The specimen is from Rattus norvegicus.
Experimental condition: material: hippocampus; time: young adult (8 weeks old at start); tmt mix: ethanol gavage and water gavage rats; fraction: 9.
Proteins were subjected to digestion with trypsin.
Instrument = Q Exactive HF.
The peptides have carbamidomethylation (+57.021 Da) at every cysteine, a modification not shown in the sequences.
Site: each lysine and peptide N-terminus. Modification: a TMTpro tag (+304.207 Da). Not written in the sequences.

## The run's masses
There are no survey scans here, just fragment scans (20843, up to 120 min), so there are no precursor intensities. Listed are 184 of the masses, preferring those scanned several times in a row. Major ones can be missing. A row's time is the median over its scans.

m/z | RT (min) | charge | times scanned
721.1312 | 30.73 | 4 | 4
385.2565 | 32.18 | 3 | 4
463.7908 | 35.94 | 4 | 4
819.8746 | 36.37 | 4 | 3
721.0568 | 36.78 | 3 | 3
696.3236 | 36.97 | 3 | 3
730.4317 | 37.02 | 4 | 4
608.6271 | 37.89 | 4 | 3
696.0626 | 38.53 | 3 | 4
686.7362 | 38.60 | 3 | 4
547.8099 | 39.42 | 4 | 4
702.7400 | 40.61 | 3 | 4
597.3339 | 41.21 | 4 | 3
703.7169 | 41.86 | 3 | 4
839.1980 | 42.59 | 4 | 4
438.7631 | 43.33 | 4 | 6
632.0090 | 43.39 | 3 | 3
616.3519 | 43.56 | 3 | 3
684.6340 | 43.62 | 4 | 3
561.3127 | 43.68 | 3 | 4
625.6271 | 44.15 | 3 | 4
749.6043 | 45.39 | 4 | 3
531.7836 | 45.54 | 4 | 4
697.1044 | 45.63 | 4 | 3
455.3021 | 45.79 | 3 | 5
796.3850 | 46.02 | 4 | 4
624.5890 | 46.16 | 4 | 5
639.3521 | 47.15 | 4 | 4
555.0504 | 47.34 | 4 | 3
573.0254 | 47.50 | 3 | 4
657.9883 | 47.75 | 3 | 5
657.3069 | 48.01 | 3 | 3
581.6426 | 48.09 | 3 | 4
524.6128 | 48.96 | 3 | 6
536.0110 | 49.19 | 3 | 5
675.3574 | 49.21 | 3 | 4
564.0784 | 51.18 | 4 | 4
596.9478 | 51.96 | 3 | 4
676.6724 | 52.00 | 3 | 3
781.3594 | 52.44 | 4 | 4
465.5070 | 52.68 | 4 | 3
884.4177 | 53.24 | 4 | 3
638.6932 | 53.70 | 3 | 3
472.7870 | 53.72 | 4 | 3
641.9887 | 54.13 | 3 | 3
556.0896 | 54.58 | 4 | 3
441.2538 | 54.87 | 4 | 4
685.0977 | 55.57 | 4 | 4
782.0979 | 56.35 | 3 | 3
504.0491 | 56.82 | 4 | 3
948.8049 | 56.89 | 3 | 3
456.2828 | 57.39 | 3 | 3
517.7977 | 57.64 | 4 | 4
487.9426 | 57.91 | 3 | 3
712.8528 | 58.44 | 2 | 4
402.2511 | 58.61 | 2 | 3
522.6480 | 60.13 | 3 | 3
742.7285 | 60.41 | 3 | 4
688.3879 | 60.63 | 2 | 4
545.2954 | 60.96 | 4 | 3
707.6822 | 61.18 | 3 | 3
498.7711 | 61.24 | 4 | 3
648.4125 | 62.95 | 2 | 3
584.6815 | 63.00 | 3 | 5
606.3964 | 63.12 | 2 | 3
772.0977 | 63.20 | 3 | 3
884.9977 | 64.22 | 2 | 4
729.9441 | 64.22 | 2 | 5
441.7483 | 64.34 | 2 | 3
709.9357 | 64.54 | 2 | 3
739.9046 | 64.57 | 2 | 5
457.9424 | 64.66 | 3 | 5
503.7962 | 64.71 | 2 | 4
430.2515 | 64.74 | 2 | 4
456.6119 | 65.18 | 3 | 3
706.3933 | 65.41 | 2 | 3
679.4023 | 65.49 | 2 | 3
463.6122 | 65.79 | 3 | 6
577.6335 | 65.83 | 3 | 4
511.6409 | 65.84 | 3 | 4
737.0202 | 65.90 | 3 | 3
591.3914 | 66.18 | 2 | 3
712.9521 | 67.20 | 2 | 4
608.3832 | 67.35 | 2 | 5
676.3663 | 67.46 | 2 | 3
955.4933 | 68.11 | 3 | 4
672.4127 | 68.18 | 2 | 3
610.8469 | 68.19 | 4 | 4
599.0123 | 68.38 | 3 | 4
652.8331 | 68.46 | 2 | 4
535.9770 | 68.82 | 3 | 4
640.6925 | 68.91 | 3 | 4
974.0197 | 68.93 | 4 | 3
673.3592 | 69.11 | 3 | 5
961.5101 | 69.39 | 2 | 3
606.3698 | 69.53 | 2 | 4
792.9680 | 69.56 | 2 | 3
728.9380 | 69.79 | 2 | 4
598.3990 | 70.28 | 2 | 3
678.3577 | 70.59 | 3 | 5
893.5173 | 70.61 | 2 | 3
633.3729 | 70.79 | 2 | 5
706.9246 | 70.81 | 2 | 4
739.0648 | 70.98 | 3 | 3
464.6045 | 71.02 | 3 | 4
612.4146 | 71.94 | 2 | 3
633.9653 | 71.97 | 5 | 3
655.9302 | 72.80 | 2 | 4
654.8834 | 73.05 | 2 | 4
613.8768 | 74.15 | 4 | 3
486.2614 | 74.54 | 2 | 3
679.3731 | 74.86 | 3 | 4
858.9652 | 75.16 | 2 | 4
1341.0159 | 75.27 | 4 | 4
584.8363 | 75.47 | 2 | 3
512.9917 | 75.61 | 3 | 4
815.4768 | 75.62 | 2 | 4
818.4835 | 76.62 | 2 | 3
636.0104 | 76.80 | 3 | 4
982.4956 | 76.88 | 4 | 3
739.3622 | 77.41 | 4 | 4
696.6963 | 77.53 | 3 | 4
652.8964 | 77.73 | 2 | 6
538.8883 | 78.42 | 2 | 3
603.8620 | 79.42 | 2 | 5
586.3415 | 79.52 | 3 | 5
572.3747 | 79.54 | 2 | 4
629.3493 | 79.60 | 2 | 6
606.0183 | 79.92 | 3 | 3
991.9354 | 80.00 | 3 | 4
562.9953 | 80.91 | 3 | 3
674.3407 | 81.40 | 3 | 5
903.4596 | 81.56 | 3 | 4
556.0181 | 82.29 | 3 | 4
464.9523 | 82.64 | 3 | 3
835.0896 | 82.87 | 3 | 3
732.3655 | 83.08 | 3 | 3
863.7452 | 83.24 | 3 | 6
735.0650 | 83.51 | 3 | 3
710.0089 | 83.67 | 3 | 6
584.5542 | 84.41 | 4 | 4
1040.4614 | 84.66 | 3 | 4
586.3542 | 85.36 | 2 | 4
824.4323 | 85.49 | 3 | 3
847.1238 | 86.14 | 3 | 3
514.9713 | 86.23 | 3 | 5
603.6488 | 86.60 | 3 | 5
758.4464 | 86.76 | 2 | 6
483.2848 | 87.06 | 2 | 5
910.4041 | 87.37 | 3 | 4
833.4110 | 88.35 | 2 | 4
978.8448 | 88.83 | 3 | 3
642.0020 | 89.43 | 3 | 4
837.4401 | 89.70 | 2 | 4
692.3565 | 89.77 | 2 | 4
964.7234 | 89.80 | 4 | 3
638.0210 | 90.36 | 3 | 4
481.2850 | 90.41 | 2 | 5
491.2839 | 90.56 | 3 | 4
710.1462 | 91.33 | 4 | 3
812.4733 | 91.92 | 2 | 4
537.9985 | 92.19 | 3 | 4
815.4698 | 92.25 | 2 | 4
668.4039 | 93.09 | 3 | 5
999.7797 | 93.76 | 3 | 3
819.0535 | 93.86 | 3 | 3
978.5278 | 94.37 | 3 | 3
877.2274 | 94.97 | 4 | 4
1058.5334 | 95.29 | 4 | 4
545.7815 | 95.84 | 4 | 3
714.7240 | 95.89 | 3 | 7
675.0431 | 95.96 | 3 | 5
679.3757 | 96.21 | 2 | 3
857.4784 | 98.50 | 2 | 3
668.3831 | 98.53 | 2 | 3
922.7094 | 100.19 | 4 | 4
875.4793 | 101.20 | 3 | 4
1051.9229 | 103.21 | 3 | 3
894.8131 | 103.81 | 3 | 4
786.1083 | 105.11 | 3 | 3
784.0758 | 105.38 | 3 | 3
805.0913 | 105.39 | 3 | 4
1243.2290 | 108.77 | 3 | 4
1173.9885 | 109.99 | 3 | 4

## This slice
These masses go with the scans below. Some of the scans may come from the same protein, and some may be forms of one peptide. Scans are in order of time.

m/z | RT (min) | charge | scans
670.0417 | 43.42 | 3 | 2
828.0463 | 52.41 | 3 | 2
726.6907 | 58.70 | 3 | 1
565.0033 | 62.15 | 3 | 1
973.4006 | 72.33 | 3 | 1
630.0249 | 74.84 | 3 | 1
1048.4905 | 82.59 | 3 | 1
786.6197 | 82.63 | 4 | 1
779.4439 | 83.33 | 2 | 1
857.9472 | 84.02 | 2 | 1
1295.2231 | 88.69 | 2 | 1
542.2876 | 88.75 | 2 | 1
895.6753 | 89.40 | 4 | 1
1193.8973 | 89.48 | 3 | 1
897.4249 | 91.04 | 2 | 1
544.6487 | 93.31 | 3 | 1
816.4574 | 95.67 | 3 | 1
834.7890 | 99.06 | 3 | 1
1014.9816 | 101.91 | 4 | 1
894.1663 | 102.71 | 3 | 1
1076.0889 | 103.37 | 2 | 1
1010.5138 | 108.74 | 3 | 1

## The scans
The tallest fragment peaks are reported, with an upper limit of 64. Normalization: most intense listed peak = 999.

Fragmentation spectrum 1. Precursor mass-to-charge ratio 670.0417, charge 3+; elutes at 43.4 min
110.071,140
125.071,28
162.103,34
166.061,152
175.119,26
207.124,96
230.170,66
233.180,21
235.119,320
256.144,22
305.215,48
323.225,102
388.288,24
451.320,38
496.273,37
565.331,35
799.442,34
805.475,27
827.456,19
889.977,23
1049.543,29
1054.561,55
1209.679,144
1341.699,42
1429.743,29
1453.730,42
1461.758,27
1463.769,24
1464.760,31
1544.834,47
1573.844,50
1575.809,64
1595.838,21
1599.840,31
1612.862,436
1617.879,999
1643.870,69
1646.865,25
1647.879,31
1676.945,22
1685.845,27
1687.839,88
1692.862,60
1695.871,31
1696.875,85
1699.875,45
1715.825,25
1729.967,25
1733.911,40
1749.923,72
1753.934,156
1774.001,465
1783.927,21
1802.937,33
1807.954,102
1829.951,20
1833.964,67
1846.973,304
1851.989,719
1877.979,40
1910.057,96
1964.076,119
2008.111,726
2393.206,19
Peaks accounted for: no assignments
Plausible peptides: unknown

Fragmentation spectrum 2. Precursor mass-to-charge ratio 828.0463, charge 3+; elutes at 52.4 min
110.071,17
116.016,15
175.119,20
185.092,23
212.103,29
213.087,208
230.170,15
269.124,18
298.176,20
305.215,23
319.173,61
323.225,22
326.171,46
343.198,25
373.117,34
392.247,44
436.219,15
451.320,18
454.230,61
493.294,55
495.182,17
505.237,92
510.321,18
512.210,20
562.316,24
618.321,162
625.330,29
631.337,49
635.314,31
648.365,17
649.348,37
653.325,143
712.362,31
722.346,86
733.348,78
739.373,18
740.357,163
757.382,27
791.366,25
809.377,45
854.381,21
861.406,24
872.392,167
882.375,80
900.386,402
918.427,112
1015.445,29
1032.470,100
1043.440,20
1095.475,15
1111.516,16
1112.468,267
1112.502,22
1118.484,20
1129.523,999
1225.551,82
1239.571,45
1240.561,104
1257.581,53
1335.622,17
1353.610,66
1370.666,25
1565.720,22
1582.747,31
Peaks accounted for: 175.119 is y1, 185.092 is int(PD-28), 212.103 is int(PN), 213.087 is int(PD), 269.124 is int(PNG), 305.215 is intact tag, 319.173 is y3, 326.171 is int(PDL), 373.117 is int(CPD), 392.247 is b1, 454.230 is int(PDLQ), 493.294 is b2, 505.237 is y5, 512.210 is int(PNGQD), 618.321 is y6, 625.330 is a3, 635.314 is b3-18, 653.325 is b3, 712.362 is a4, 722.346 is b4-18, 733.348 is y7, 740.357 is b4, 861.406 is y8, 872.392 is a5, 882.375 is b5-18, 900.386 is b5, 918.427 is y9, 1015.445 is y10-17, 1032.470 is y10, 1111.516 is y11-18, 1112.468 is b7, 1112.502 is y11-17, 1129.523 is y11, 1225.551 is b8, 1239.571 is y12-18, 1240.561 is y12-17, 1257.581 is y12, 1353.610 is b9, 1370.666 is y13, 1565.720 is y15-17, 1582.747 is y15
Plausible peptides:
  STCSCPDLQPNGQDLGESGR, probability 99%
From: Nardilysin (Nrdc, P47245)

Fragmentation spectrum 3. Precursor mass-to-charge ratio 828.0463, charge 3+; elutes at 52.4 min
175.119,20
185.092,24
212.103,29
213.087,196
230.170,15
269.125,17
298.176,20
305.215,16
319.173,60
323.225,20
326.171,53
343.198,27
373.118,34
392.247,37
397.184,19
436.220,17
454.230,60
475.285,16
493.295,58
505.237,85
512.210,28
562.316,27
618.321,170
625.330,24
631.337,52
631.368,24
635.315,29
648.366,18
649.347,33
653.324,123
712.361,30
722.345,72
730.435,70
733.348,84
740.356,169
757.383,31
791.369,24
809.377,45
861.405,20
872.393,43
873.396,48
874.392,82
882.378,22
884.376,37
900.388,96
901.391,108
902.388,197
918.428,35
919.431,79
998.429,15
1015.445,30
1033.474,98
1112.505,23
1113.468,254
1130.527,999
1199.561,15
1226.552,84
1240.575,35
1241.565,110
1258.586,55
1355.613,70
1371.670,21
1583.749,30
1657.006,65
The same precursor as scan 2 and at about the same time. Recurring here: scan 2's b5, y1, y3, y5, y6, y7, y8 and y9.
Peaks accounted for: 175.119 is y1, 269.125 is int(PNG), 305.215 is intact tag, 319.173 is y3, 326.171 is int(PDL), 373.118 is int(CPD), 392.247 is b1, 397.184 is int(QPNG), 454.230 is int(PDLQ), 475.285 is b2-18, 493.295 is b2, 505.237 is y5, 512.210 is int(PNGQD), 618.321 is y6, 625.330 is a3, 635.315 is b3-18, 653.324 is b3, 712.361 is a4, 722.345 is b4-18, 733.348 is y7, 740.356 is b4, 861.405 is y8, 872.393 is a5, 873.396 is a5 M+1, 882.378 is b5-18, 900.388 is b5, 901.391 is b5 M+1, 918.428 is y9, 1015.445 is y10-17, 1112.505 is y11-17, 1241.565 is precursor^2
Plausible peptides:
  STCSCPDLQPNGQDLGESGR, probability 99%
From: Nardilysin (Nrdc, P47245)

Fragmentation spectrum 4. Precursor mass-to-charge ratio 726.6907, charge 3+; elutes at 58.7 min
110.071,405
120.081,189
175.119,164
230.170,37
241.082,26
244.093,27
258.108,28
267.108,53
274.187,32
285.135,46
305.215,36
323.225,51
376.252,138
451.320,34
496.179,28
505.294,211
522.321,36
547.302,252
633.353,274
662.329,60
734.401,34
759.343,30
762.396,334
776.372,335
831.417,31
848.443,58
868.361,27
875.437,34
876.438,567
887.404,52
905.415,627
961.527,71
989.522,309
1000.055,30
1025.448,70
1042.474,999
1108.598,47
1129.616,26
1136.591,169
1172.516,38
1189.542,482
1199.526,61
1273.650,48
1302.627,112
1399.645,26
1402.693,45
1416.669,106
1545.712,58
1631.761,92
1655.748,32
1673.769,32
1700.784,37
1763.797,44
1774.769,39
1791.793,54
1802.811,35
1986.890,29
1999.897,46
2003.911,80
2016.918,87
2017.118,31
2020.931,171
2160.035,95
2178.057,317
Peaks accounted for: 110.071 is immonium H, 120.081 is immonium F, 175.119 is y1, 244.093 is int(EN), 258.108 is int(EQ), 267.108 is int(HE), 274.187 is y2, 285.135 is int(FH), 305.215 is intact tag, 376.252 is b1, 496.179 is int(HEND), 505.294 is b2, 547.302 is y4, 633.353 is b3, 662.329 is y5, 734.401 is a4, 759.343 is y6-17, 762.396 is b4, 776.372 is y6, 848.443 is a5, 876.438 is b5, 887.404 is y7-18, 905.415 is y7, 961.527 is a6, 989.522 is b6, 1025.448 is y8-17, 1042.474 is y8, 1108.598 is a7, 1136.591 is b7, 1172.516 is y9-17, 1189.542 is y9, 1273.650 is b8, 1302.627 is y10, 1399.645 is y11-17, 1402.693 is b9, 1416.669 is y11, 1545.712 is y12, 1631.761 is b11, 1655.748 is y13-18, 1673.769 is y13, 1763.797 is a12, 1774.769 is b12-17, 1791.793 is b12, 1802.811 is y14, 2178.057 is precursor
Plausible peptides:
  AEQENLFHENDCIVR, probability 99%
From: Partitioning defective 3 homolog (Pard3, Q9Z340)

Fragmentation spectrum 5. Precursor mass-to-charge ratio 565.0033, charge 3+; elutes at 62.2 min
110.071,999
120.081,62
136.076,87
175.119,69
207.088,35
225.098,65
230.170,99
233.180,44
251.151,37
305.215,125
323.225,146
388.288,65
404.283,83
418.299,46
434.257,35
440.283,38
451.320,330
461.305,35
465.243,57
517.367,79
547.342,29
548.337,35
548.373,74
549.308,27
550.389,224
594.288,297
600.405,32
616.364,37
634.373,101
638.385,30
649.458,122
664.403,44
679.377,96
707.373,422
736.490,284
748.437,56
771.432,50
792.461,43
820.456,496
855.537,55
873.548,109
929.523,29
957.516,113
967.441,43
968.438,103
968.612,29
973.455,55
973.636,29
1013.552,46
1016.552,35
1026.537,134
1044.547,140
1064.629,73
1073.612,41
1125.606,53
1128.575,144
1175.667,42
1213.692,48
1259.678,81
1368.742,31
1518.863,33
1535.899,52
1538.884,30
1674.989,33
Peaks accounted for: 110.071 is immonium H, 207.088 is int(HS-18), 225.098 is int(HS), 251.151 is int(LH), 305.215 is intact tag, 451.320 is y1, 465.243 is b1, 550.389 is y2, 594.288 is b2, 649.458 is y3, 679.377 is a3, 707.373 is b3, 736.490 is y4, 792.461 is a4, 820.456 is b4, 855.537 is y5-18, 873.548 is y5, 929.523 is a5, 957.516 is b5, 1016.552 is a6, 1026.537 is b6-18, 1044.547 is b6, 1125.606 is b7-18
Plausible peptides:
  CEILHSVVK, probability 99%
From: Peroxisomal ATPase PEX1 (Pex1, D3ZZB2)

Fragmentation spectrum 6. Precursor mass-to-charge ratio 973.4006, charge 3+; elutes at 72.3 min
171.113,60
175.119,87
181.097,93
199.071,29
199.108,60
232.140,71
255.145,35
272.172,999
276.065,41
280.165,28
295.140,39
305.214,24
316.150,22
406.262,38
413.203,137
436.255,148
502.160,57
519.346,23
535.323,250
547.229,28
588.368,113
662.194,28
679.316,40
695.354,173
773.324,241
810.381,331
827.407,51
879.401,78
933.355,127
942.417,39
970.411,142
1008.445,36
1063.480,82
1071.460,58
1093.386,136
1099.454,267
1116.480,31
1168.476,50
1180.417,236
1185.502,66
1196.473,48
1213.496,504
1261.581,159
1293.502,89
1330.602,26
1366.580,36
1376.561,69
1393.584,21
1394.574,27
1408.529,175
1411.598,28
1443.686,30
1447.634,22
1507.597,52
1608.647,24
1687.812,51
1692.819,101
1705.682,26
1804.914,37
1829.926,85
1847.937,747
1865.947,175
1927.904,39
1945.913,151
Peaks accounted for: 171.113 is int(PT-28), 175.119 is y1, 181.097 is int(PT-18), 199.108 is int(PT), 255.145 is y2-17, 272.172 is y2, 276.065 is int(CD), 305.214 is intact tag, 316.150 is int(TVD), 413.203 is int(PTVD), 436.255 is b1, 502.160 is int(PECD), 535.323 is b2, 547.229 is y4, 695.354 is b3, 773.324 is y6, 810.381 is b4, 933.355 is y7, 942.417 is a5, 970.411 is b5, 1071.460 is a6, 1093.386 is y8, 1099.454 is b6, 1180.417 is y9, 1185.502 is a7, 1196.473 is b7-17, 1213.496 is b7, 1293.502 is y10, 1393.584 is b9-18, 1394.574 is b9-17, 1408.529 is y11, 1411.598 is b9, 1507.597 is y12, 1608.647 is y13, 1705.682 is y14
Plausible peptides:
  MVCDCENPTVDLSCCPECDPR, probability 99%
From: Protein kinase C-binding protein NELL2 (Nell2, Q62918)

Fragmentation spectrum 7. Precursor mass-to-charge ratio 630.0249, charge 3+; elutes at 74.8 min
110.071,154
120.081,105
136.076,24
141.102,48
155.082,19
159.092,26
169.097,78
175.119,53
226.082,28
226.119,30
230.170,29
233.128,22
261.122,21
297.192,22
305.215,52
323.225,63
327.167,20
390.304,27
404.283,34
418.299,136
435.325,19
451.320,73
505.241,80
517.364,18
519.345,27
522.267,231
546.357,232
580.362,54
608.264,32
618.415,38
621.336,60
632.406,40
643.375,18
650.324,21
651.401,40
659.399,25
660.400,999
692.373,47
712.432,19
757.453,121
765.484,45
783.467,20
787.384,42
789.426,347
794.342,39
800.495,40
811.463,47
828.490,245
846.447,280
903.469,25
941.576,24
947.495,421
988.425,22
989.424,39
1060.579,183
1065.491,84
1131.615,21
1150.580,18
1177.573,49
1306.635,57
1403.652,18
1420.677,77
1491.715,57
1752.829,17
Peaks accounted for: 136.076 is immonium Y, 141.102 is int(PA-28), 155.082 is int(GP), 169.097 is int(PA), 175.119 is y1, 226.119 is int(GPA), 233.128 is int(PY-28), 261.122 is int(PY), 305.215 is intact tag, 327.167 is int(TGPA), 390.304 is a1, 418.299 is b1, 505.241 is y4-17, 522.267 is y4, 546.357 is b2, 621.336 is y5, 632.406 is a3, 643.375 is b3-17, 660.400 is b3, 692.373 is y6, 757.453 is b4, 789.426 is y7, 800.495 is a5, 811.463 is b5-17, 828.490 is b5, 846.447 is y8, 941.576 is b6, 947.495 is y9, 1060.579 is y10, 1131.615 is y11
Plausible peptides:
  LQNPAITGPAVPYSR, probability 99%
From: E3 ubiquitin-protein ligase NEDD4-like (Nedd4l, D7NIW0)

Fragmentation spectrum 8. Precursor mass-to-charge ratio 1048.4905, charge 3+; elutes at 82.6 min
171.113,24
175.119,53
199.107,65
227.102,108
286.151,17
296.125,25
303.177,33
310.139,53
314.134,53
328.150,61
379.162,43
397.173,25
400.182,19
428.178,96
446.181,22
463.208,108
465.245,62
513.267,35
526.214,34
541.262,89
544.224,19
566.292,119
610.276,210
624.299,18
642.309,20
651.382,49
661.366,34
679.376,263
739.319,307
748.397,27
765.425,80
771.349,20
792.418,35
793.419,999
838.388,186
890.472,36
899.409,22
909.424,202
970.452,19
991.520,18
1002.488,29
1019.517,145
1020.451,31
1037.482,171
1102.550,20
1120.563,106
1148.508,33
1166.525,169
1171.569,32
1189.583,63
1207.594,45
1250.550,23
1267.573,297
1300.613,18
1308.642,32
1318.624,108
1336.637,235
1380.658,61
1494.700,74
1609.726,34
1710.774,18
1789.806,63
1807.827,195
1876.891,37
Peaks accounted for: 171.113 is int(AV), 175.119 is y1, 199.107 is int(PT), 227.102 is int(PE), 286.151 is y2-17, 296.125 is int(SEP-18), 303.177 is y2, 310.139 is int(PET-18), 314.134 is int(SEP), 328.150 is int(PET), 428.178 is int(PTDN), 446.181 is y3-17, 463.208 is y3, 465.245 is b1, 541.262 is int(PTDNL), 544.224 is int(PETSE), 566.292 is b2, 610.276 is y4, 642.309 is int(PTDNLT), 651.382 is a3, 661.366 is b3-18, 679.376 is b3, 739.319 is y5, 765.425 is a4, 793.419 is b4, 838.388 is y6, 890.472 is b5, 909.424 is y7, 991.520 is a6, 1002.488 is b6-17, 1019.517 is b6, 1020.451 is y8-17, 1037.482 is y8, 1102.550 is b7-18, 1120.563 is b7, 1148.508 is y9-18, 1166.525 is y9, 1189.583 is b8-18, 1207.594 is b8, 1250.550 is y10-17, 1267.573 is y10, 1308.642 is a9, 1318.624 is b9-18, 1336.637 is b9, 1380.658 is y11, 1494.700 is y12, 1609.726 is y13, 1710.774 is y14, 1789.806 is y15-18, 1807.827 is y15, 1876.891 is b14
Plausible peptides:
  CTLNPETSEPTDNLTEQAVEFCQR, probability 99%
From: Long-chain-fatty-acid--CoA ligase ACSBG1 (Acsbg1, Q924N5)

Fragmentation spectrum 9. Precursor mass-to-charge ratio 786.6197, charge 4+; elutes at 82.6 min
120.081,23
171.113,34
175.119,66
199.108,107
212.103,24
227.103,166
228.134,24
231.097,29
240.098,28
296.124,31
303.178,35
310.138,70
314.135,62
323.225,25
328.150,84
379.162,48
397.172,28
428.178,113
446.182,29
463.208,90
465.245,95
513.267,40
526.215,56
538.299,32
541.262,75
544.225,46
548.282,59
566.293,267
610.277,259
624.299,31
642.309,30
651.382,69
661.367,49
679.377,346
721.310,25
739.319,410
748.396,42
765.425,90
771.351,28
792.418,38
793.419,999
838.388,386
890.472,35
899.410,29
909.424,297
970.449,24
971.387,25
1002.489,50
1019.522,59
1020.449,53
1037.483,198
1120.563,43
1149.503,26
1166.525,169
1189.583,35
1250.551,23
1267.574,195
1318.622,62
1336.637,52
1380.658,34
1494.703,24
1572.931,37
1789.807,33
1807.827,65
The same neutral mass as scan 8, at another charge and at about the same time. Shared peaks include that scan's y6, y7, y8, y9, y10, y11, y12 and y15.
Peaks accounted for: 120.081 is immonium F, 171.113 is int(AV), 175.119 is y1, 199.108 is int(PT), 212.103 is int(NP), 227.103 is int(PE), 228.134 is int(LN), 231.097 is int(ET), 296.124 is int(SEP-18), 303.178 is y2, 310.138 is int(PET-18), 314.135 is int(SEP), 328.150 is int(PET), 428.178 is int(PTDN), 446.182 is y3-17, 463.208 is y3, 465.245 is b1, 538.299 is a2, 541.262 is int(PTDNL), 544.225 is int(PETSE), 548.282 is b2-18, 566.293 is b2, 610.277 is y4, 642.309 is int(PTDNLT), 651.382 is a3, 661.367 is b3-18, 679.377 is b3, 721.310 is y5-18, 739.319 is y5, 765.425 is a4, 793.419 is b4, 838.388 is y6, 890.472 is b5, 909.424 is y7, 1002.489 is b6-17, 1019.522 is b6, 1020.449 is y8-17, 1037.483 is y8, 1120.563 is b7, 1149.503 is y9-17, 1166.525 is y9, 1189.583 is b8-18, 1250.551 is y10-17, 1267.574 is y10, 1318.622 is b9-18, 1336.637 is b9, 1380.658 is y11, 1494.703 is y12, 1789.807 is y15-18, 1807.827 is y15
Plausible peptides:
  CTLNPETSEPTDNLTEQAVEFCQR, probability 99%
From: Long-chain-fatty-acid--CoA ligase ACSBG1 (Acsbg1, Q924N5)

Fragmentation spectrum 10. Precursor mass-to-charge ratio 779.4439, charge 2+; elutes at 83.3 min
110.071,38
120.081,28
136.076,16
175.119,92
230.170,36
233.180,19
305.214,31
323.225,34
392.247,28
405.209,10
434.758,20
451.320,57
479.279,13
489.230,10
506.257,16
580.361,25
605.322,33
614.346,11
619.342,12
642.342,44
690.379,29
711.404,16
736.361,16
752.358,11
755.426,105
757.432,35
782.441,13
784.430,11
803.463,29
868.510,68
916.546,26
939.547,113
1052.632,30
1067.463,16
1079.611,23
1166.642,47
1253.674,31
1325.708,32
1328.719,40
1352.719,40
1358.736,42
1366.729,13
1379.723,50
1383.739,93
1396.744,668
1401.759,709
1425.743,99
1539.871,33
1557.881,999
Peaks accounted for: 136.076 is immonium Y, 175.119 is y1, 305.214 is intact tag, 392.247 is b1, 405.209 is y3, 479.279 is b2, 489.230 is y4-17, 506.257 is y4, 614.346 is a3, 619.342 is y5, 642.342 is b3, 690.379 is y6, 755.426 is b4, 803.463 is y7, 868.510 is b5, 916.546 is y8, 939.547 is b6, 1052.632 is b7, 1079.611 is y9, 1166.642 is y10, 1557.881 is precursor
Plausible peptides:
  SSYLLAITTER, probability 99%
From: Rho GTPase activating protein 23 (Arhgap23, F1M2D4)

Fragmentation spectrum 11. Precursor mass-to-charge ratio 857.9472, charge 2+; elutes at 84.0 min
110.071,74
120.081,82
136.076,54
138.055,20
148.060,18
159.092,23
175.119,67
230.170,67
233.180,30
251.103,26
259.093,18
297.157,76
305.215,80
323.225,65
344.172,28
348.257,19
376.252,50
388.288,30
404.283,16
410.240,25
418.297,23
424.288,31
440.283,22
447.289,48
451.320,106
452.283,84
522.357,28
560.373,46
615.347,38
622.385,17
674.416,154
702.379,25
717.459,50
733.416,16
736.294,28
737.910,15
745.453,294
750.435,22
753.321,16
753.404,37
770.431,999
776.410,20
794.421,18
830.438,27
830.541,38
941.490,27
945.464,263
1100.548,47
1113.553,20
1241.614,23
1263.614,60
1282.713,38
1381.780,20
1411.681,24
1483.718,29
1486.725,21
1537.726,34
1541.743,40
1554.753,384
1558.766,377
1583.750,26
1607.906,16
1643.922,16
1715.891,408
Peaks accounted for: 120.081 is immonium F, 136.076 is immonium Y, 159.092 is immonium W, 175.119 is y1, 297.157 is int(PAQ), 305.215 is intact tag, 344.172 is y2-17, 410.240 is int(PAQI), 424.288 is a1, 452.283 is b1, 615.347 is b2, 702.379 is b3, 753.404 is y6-17, 770.431 is y6, 830.438 is b4, 945.464 is b5, 1100.548 is y9, 1113.553 is b7, 1241.614 is b8, 1263.614 is y10
Plausible peptides:
  FYSQDPAQIWR, probability 99%
From: Succinate-semialdehyde dehydrogenase, mitochondrial (Aldh5a1, P51650)

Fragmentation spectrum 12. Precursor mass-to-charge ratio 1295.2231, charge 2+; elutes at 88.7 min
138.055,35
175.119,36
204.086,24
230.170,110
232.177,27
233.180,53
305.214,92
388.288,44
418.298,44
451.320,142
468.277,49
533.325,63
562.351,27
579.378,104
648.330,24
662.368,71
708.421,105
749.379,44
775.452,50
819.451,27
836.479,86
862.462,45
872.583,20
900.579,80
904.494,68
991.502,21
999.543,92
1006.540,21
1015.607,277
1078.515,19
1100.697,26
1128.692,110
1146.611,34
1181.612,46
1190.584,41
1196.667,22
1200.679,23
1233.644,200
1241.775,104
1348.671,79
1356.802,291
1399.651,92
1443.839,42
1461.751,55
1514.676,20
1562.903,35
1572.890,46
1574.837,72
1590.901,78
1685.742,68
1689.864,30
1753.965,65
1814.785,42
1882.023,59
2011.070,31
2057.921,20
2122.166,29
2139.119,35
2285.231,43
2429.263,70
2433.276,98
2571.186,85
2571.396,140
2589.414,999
Peaks accounted for: 305.214 is intact tag, 451.320 is y1, 468.277 is b1, 562.351 is y2-17, 579.378 is y2, 708.421 is y3, 819.451 is y4-17, 836.479 is y4, 872.583 is a2, 900.579 is b2, 999.543 is y5, 1015.607 is b3, 1100.697 is a4, 1128.692 is b4, 1146.611 is y6, 1233.644 is y7, 1241.775 is b5, 1348.671 is y8, 1356.802 is b6, 1443.839 is b7, 1461.751 is y9, 1562.903 is a8, 1572.890 is b8-18, 1574.837 is y10, 1590.901 is b8, 1689.864 is y11, 1753.965 is b9, 1882.023 is b10, 2011.070 is b11, 2122.166 is y12, 2139.119 is b12
Plausible peptides:
  YKDIIDSFYQEQK, probability 99%
From: Long-chain-fatty-acid--CoA ligase ACSBG1 (Acsbg1, Q924N5)
Another precursor seems to contribute: LDEIEGNDCTFEITGSTVER [z=2] - 175.119 is y1, 533.325 is b2, 648.330 is y6, 662.368 is b3, 749.379 is y7, 775.452 is b4, 862.462 is y8, 904.494 is b5, 991.502 is y9, 1190.584 is b8, 1399.651 is y12, 1514.676 is y13, 1685.742 is y15, 1814.785 is y16

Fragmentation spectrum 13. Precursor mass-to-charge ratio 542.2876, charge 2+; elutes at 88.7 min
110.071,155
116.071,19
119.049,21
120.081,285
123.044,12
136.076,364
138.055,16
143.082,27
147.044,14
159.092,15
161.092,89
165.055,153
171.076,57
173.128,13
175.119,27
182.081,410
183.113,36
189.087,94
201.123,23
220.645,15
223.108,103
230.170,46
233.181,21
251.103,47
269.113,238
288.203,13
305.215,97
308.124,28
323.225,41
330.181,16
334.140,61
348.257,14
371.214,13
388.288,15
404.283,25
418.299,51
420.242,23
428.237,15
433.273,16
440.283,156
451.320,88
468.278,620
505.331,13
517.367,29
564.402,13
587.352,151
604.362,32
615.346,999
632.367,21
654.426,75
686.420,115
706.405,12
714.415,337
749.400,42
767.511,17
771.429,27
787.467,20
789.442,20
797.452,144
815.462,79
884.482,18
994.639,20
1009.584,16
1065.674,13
Peaks accounted for: no assignments
Plausible peptides: not identified

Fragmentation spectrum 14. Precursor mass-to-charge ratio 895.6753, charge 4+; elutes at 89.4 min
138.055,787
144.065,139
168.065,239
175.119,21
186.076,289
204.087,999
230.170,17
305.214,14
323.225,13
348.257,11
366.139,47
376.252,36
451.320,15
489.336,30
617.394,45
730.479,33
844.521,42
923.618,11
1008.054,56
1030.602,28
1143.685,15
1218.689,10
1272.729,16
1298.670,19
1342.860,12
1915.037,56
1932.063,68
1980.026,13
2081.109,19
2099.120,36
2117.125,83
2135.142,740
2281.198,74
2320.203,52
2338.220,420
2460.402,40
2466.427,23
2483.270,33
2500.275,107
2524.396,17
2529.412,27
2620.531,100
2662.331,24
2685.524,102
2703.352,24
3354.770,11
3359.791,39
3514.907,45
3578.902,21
Peaks accounted for: 138.055 is HexNAc fragment, 144.065 is HexNAc fragment, 168.065 is HexNAc-2H2O, 175.119 is y1, 186.076 is HexNAc-H2O, 204.087 is HexNAc, 305.214 is intact tag, 348.257 is a1, 366.139 is HexHexNAc, 376.252 is b1, 489.336 is b2, 617.394 is b3, 730.479 is b4, 844.521 is b5, 1030.602 is b6, 1143.685 is b7, 1272.729 is b8, 1932.063 is Y0, 2135.142 is Y1, 2281.198 is Y1+Fuc, 2338.220 is Y2, 2500.275 is Y3, 2662.331 is Y4
Plausible peptides:
  ALQLNWLENGN[+1647.6132]LSR, probability 90%
From: Tyrosine-protein phosphatase non-receptor type substrate 1 (Sirpa, P97710)

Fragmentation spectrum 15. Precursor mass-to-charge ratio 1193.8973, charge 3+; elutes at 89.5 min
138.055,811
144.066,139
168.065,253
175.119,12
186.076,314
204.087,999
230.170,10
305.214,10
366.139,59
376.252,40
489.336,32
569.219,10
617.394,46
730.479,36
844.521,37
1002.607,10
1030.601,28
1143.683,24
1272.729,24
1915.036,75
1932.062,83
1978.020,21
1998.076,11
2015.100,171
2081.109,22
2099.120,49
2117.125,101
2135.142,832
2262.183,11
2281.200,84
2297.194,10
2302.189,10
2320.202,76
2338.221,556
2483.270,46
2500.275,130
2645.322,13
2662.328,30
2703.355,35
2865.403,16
Peaks accounted for: 138.055 is HexNAc fragment, 144.066 is HexNAc fragment, 168.065 is HexNAc-2H2O, 175.119 is y1, 186.076 is HexNAc-H2O, 204.087 is HexNAc, 305.214 is intact tag, 366.139 is HexHexNAc, 376.252 is b1, 489.336 is b2, 617.394 is b3, 730.479 is b4, 844.521 is b5, 1002.607 is a6, 1030.601 is b6, 1143.683 is b7, 1272.729 is b8, 1932.062 is Y0, 2135.142 is Y1, 2281.200 is Y1+Fuc, 2338.221 is Y2, 2500.275 is Y3, 2662.328 is Y4
Plausible peptides:
  ALQLNWLENGN[+1647.6132]LSR, probability 90%
From: Tyrosine-protein phosphatase non-receptor type substrate 1 (Sirpa, P97710)

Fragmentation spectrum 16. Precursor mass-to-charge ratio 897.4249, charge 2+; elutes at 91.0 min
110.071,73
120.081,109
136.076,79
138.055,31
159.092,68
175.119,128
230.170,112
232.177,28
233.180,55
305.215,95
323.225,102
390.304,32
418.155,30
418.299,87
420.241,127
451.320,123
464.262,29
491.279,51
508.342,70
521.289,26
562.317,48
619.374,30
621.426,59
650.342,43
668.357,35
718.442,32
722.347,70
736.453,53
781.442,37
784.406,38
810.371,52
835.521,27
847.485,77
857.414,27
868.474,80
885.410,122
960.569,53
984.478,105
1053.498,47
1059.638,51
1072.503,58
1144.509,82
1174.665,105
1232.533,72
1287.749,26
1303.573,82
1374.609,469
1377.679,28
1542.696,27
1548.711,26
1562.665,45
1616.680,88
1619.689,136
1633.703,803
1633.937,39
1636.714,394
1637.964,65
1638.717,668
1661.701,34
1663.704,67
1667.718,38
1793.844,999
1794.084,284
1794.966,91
Peaks accounted for: 120.081 is immonium F, 136.076 is immonium Y, 159.092 is immonium W, 175.119 is y1, 305.215 is intact tag, 418.155 is int(CWA), 420.241 is b1, 464.262 is y4, 491.279 is b2, 562.317 is b3, 650.342 is y5, 722.347 is b4, 810.371 is y6, 857.414 is a5, 885.410 is b5, 984.478 is b6, 1072.503 is y8, 1144.509 is b7, 1232.533 is y9, 1303.573 is y10, 1374.609 is y11, 1793.844 is precursor
Plausible peptides:
  DAACYVCWAFAR, probability 99%
From: Tubulin-specific chaperone D (rCG_35584, A6HLP7)

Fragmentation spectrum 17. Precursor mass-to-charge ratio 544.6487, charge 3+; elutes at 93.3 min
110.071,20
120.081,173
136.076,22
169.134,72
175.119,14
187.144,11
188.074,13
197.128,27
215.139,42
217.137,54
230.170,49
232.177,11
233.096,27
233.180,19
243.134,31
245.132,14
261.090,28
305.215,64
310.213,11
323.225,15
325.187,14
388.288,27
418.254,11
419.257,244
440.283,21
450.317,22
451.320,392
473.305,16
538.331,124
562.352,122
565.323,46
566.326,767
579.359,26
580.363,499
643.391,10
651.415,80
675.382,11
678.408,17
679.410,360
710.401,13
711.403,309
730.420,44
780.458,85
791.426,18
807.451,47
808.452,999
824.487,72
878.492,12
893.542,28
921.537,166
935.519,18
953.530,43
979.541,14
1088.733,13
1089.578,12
Peaks accounted for: 120.081 is immonium F, 215.139 is int(IE-28), 217.137 is int(LM-28), 233.096 is int(ME-28), 243.134 is int(IE), 245.132 is int(LM), 261.090 is int(ME), 305.215 is intact tag, 419.257 is b1, 451.320 is y1, 538.331 is a2, 562.352 is y2-18, 566.326 is b2, 580.363 is y2, 651.415 is a3, 679.410 is b3, 711.403 is y3, 780.458 is a4, 791.426 is b4-17, 808.452 is b4, 824.487 is y4, 893.542 is a5, 921.537 is b5, 935.519 is y5-18, 953.530 is y5
Plausible peptides:
  NFIELMEK, probability 99%
From: Voltage-dependent calcium channel subunit alpha-2/delta-2 (Cacna2d2, Q8CFG6)

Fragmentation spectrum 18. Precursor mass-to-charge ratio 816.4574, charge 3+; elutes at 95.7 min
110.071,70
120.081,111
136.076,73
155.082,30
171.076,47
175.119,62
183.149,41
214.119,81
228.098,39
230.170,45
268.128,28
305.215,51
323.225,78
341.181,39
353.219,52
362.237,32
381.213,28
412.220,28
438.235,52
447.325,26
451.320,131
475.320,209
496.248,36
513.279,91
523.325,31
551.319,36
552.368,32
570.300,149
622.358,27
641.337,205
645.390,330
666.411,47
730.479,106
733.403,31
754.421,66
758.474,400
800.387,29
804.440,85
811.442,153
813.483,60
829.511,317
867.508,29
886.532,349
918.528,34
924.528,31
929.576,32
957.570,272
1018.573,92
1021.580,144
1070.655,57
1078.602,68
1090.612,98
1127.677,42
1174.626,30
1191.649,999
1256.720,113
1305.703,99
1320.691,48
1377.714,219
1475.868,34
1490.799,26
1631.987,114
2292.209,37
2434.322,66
Peaks accounted for: 155.082 is int(GP), 171.076 is int(P[+15.9949]G), 175.119 is y1, 268.128 is int(P[+15.9949]GP), 305.215 is intact tag, 362.237 is b1, 381.213 is int(P[+15.9949]GPL), 412.220 is int(P[+15.9949]GIAG), 438.235 is int(P[+15.9949]GPLG), 447.325 is a2, 475.320 is b2, 496.248 is y5-17, 513.279 is y5, 551.319 is int(P[+15.9949]GPLGI), 570.300 is y6, 641.337 is y7, 645.390 is b4, 730.479 is a5, 754.421 is y8, 758.474 is b5, 811.442 is y9, 829.511 is b6, 886.532 is b7, 924.528 is y10, 929.576 is a8, 957.570 is b8, 1021.580 is y11, 1070.655 is b9, 1078.602 is y12, 1127.677 is b10, 1174.626 is y13-17, 1191.649 is y13, 1256.720 is b11, 1320.691 is y14, 1377.714 is y15, 1490.799 is y16
Plausible peptides:
  GLP[+15.9949]GIAGALGEP[+15.9949]GPLGIAGPP[+15.9949]GAR, probability 70%
  something else, probability 30%
From: Collagen type I alpha 2 chain (Col1a2, A0ABK0LNC6), if the peptide is right

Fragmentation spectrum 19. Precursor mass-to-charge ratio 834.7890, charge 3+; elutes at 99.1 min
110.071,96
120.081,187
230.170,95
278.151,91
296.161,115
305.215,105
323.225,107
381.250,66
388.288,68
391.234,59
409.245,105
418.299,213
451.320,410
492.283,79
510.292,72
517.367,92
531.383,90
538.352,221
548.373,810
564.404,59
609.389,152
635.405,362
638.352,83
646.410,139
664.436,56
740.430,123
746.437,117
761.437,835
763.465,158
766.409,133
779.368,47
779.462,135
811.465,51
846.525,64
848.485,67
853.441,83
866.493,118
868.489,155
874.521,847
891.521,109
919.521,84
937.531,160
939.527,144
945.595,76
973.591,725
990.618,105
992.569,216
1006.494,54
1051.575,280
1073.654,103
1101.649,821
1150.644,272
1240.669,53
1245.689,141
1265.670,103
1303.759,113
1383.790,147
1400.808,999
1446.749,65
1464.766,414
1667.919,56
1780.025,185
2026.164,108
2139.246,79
Peaks accounted for: 120.081 is immonium F, 305.215 is intact tag, 418.299 is b1, 451.320 is y1, 517.367 is b2, 538.352 is y2, 609.389 is y3, 664.436 is b3, 740.430 is y4, 779.462 is b4, 811.465 is y5, 848.485 is b5-18, 853.441 is y15-18^2, 866.493 is b5, 868.489 is y6, 919.521 is b6-18, 937.531 is b6, 939.527 is y7, 1051.575 is b7, 1150.644 is b8, 1265.670 is b9, 1446.749 is b11-18, 1464.766 is b11
Plausible peptides:
  IVFDSANVDQAVAGAMASK, probability 99%
From: Succinate-semialdehyde dehydrogenase, mitochondrial (Aldh5a1, P51650)

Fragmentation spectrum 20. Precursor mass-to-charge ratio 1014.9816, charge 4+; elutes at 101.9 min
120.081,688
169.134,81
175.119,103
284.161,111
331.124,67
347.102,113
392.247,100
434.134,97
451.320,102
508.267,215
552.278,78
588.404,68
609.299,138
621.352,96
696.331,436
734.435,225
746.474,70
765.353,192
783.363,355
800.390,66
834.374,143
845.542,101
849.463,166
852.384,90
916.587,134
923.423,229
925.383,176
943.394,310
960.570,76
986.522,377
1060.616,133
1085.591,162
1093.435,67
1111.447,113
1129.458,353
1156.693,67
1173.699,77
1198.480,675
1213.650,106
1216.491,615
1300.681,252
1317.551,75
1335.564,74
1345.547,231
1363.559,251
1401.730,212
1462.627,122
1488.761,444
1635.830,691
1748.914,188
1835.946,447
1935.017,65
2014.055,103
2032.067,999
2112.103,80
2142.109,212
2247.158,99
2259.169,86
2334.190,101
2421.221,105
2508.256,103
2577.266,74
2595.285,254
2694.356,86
Peaks accounted for: 120.081 is immonium F, 175.119 is y1, 284.161 is int(PVS), 347.102 is int(CAD), 392.247 is b1, 434.134 is int(SCAD), 508.267 is y3, 552.278 is b2, 609.299 is b3, 621.352 is y4, 696.331 is b4, 734.435 is y5, 765.353 is b5-18, 783.363 is b5, 849.463 is y6, 925.383 is b6-18, 943.394 is b6, 986.522 is y7, 1085.591 is y8, 1111.447 is b8-18, 1129.458 is b8, 1198.480 is b9-18, 1213.650 is y9, 1216.491 is b9, 1300.681 is y10, 1335.564 is a10, 1345.547 is b10-18, 1363.559 is b10, 1401.730 is y11, 1462.627 is b11, 1488.761 is y12, 1635.830 is y13, 1748.914 is y14, 1835.946 is y15, 1935.017 is y16, 2014.055 is y17-18, 2032.067 is y17, 2142.109 is y18-18, 2247.158 is y19, 2334.190 is y20, 2421.221 is y21, 2508.256 is y22, 2577.266 is y23-18, 2595.285 is y23, 2694.356 is y24
Plausible peptides:
  SCGSSCADSFVSSSSSQPVSIFSTSQVHDLIFWR, probability 99%
From: Reticulon (Rtn3, A0A8I6AFX0)

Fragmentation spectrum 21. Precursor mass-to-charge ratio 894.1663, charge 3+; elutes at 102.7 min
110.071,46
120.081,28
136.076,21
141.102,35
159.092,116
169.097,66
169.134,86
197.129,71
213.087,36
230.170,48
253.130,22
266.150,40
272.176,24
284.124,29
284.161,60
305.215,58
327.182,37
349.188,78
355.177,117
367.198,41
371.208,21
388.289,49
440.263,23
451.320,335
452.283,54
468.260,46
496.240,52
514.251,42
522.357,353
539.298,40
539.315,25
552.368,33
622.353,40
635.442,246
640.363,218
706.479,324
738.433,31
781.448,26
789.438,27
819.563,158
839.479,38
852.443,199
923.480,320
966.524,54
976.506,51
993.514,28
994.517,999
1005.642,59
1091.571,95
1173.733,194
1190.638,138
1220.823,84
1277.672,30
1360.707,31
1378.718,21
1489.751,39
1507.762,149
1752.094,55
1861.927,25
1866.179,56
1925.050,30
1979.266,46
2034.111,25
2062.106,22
Peaks accounted for: 120.081 is immonium F, 141.102 is int(AP-28), 159.092 is immonium W, 169.097 is int(AP), 169.134 is int(PV-28), 197.129 is int(PV), 213.087 is int(PD), 266.150 is int(PVS-18), 284.124 is int(PDA), 284.161 is int(PVS), 305.215 is intact tag, 355.177 is int(PAW), 371.208 is int(AWL), 451.320 is y1, 452.283 is b1, 468.260 is int(PAWL), 514.251 is int(PVSTE), 522.357 is y2, 539.298 is int(PAWLA), 539.315 is b2, 622.353 is b3-18, 635.442 is y3, 640.363 is b3, 706.479 is y4, 819.563 is y5, 852.443 is b5, 923.480 is b6, 966.524 is a7, 976.506 is b7-18, 994.517 is b7, 1005.642 is y6, 1091.571 is b8, 1173.733 is y8, 1190.638 is b9, 1277.672 is b10, 1360.707 is b11-18, 1378.718 is b11, 1489.751 is b12-18, 1507.762 is b12, 1861.927 is b15
Plausible peptides:
  FSTPDAAPVSTEPAWLALAK, probability 99%
From: Capping protein inhibiting regulator of actin dynamics (Cracd, A0ABK0LCY4)

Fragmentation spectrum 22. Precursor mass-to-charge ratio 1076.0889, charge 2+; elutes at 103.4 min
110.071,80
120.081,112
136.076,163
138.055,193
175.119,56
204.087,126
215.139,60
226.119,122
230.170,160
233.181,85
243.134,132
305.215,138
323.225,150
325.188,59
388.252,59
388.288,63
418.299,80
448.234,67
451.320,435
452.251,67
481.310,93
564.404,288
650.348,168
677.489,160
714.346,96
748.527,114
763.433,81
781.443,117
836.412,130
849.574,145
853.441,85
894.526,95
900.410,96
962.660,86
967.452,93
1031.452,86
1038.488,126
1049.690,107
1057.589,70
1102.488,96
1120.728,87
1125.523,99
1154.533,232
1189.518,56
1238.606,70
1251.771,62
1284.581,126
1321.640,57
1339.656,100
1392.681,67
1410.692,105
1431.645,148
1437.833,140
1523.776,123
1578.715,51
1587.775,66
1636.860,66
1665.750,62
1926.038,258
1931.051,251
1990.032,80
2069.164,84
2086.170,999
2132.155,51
Peaks accounted for: 120.081 is immonium F, 305.215 is intact tag, 451.320 is y1, 452.251 is b1, 564.404 is y2, 650.348 is b3-64, 677.489 is y3, 714.346 is b3, 748.527 is y4, 836.412 is b5-64, 849.574 is y5, 900.410 is b5, 962.660 is y6, 967.452 is b6-64, 1031.452 is b6, 1038.488 is b7-64, 1049.690 is y7, 1102.488 is b7, 1120.728 is y8, 1125.523 is b8-64, 1189.518 is b8, 1238.606 is b9-64, 1251.771 is y9, 1339.656 is b10-64, 1410.692 is b11-64, 1437.833 is y11, 1523.776 is b12-64, 1587.775 is b12, 1636.860 is b13-64
Plausible peptides:
  M[+15.9949]FDGEMASLTAILK, probability 99%
From: protein-ribulosamine 3-kinase (Fn3krp, F7F739)

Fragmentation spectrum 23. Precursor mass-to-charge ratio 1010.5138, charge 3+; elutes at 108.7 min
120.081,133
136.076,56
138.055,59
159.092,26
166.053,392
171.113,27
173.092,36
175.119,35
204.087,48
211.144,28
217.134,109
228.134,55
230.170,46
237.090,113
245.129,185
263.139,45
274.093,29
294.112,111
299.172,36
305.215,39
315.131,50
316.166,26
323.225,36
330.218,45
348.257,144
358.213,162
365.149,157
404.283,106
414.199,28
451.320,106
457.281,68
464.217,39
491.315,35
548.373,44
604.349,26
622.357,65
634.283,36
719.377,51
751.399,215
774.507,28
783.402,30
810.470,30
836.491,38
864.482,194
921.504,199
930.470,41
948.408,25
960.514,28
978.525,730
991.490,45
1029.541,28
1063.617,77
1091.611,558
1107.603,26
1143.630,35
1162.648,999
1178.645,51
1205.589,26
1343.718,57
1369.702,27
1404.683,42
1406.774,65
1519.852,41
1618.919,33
Peaks accounted for: 120.081 is immonium F, 166.053 is y1, 171.113 is int(LG), 173.092 is y2-64, 217.134 is int(PF-28), 228.134 is int(LGG), 237.090 is y2, 245.129 is int(PF), 294.112 is y3, 299.172 is int(QAV), 305.215 is intact tag, 315.131 is int(DQA), 316.166 is int(APF), 358.213 is int(PFI), 365.149 is y4, 404.283 is b1, 414.199 is int(VDQA), 457.281 is int(PFIV), 464.217 is y5, 491.315 is b2, 604.349 is b3-18, 622.357 is b3, 719.377 is int(PFIVFD), 751.399 is b4, 836.491 is a5, 864.482 is b5, 921.504 is b6, 960.514 is b7-18, 978.525 is b7, 1063.617 is a8, 1091.611 is b8, 1162.648 is b9, 1406.774 is b11, 1519.852 is b12, 1618.919 is b13
Plausible peptides:
  VSMELGGLAPFIVFDSANVDQAVAGAM[+15.9949], probability 99%
From: Succinate-semialdehyde dehydrogenase, mitochondrial (Aldh5a1, P51650)

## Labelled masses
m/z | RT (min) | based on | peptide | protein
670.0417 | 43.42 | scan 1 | no label | -
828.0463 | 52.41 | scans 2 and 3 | STCSCPDLQPNGQDLGESGR | Nrdc
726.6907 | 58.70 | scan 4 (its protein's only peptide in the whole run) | AEQENLFHENDCIVR | Pard3 (rests on one peptide)
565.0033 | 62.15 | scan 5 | CEILHSVVK | Pex1
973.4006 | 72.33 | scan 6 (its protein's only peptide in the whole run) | MVCDCENPTVDLSCCPECDPR | Nell2 (rests on one peptide)
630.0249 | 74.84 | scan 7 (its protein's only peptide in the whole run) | LQNPAITGPAVPYSR | Nedd4l (rests on one peptide)
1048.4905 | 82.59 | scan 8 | CTLNPETSEPTDNLTEQAVEFCQR | Acsbg1
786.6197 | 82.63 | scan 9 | CTLNPETSEPTDNLTEQAVEFCQR | Acsbg1
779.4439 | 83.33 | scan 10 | SSYLLAITTER | Arhgap23
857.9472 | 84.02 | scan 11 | FYSQDPAQIWR | Aldh5a1
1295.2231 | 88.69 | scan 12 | YKDIIDSFYQEQK | Acsbg1
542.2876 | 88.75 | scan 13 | no label | -
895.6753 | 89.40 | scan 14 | ALQLNWLENGN[+1647.6132]LSR | Sirpa
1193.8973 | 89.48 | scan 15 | ALQLNWLENGN[+1647.6132]LSR | Sirpa
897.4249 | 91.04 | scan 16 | DAACYVCWAFAR | Tubulin-specific chaperone D (A6HLP7)
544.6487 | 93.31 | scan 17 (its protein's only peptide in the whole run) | NFIELMEK | Cacna2d2 (rests on one peptide)
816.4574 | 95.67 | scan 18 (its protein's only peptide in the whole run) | GLP[+15.9949]GIAGALGEP[+15.9949]GPLGIAGPP[+15.9949]GAR (uncertain) | Col1a2, if the peptide is right (rests on one peptide)
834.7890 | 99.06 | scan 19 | IVFDSANVDQAVAGAMASK | Aldh5a1
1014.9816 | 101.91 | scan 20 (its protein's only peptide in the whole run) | SCGSSCADSFVSSSSSQPVSIFSTSQVHDLIFWR | Rtn3 (rests on one peptide)
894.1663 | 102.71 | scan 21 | FSTPDAAPVSTEPAWLALAK | Cracd
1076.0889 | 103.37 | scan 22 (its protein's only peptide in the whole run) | M[+15.9949]FDGEMASLTAILK | Fn3krp (rests on one peptide)
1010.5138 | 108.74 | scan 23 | VSMELGGLAPFIVFDSANVDQAVAGAM[+15.9949] | Aldh5a1

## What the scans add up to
- Scans 8, 9 and 12: 2 peptides of Long-chain-fatty-acid--CoA ligase ACSBG1 (Acsbg1, Q924N5). These scans cover residues 612-635 and 708-720 of its 721 residues.
- Scans 11, 19 and 23: 3 peptides of Succinate-semialdehyde dehydrogenase, mitochondrial (Aldh5a1, P51650). These scans cover residues 291-320 and 458-468 of its 523 residues.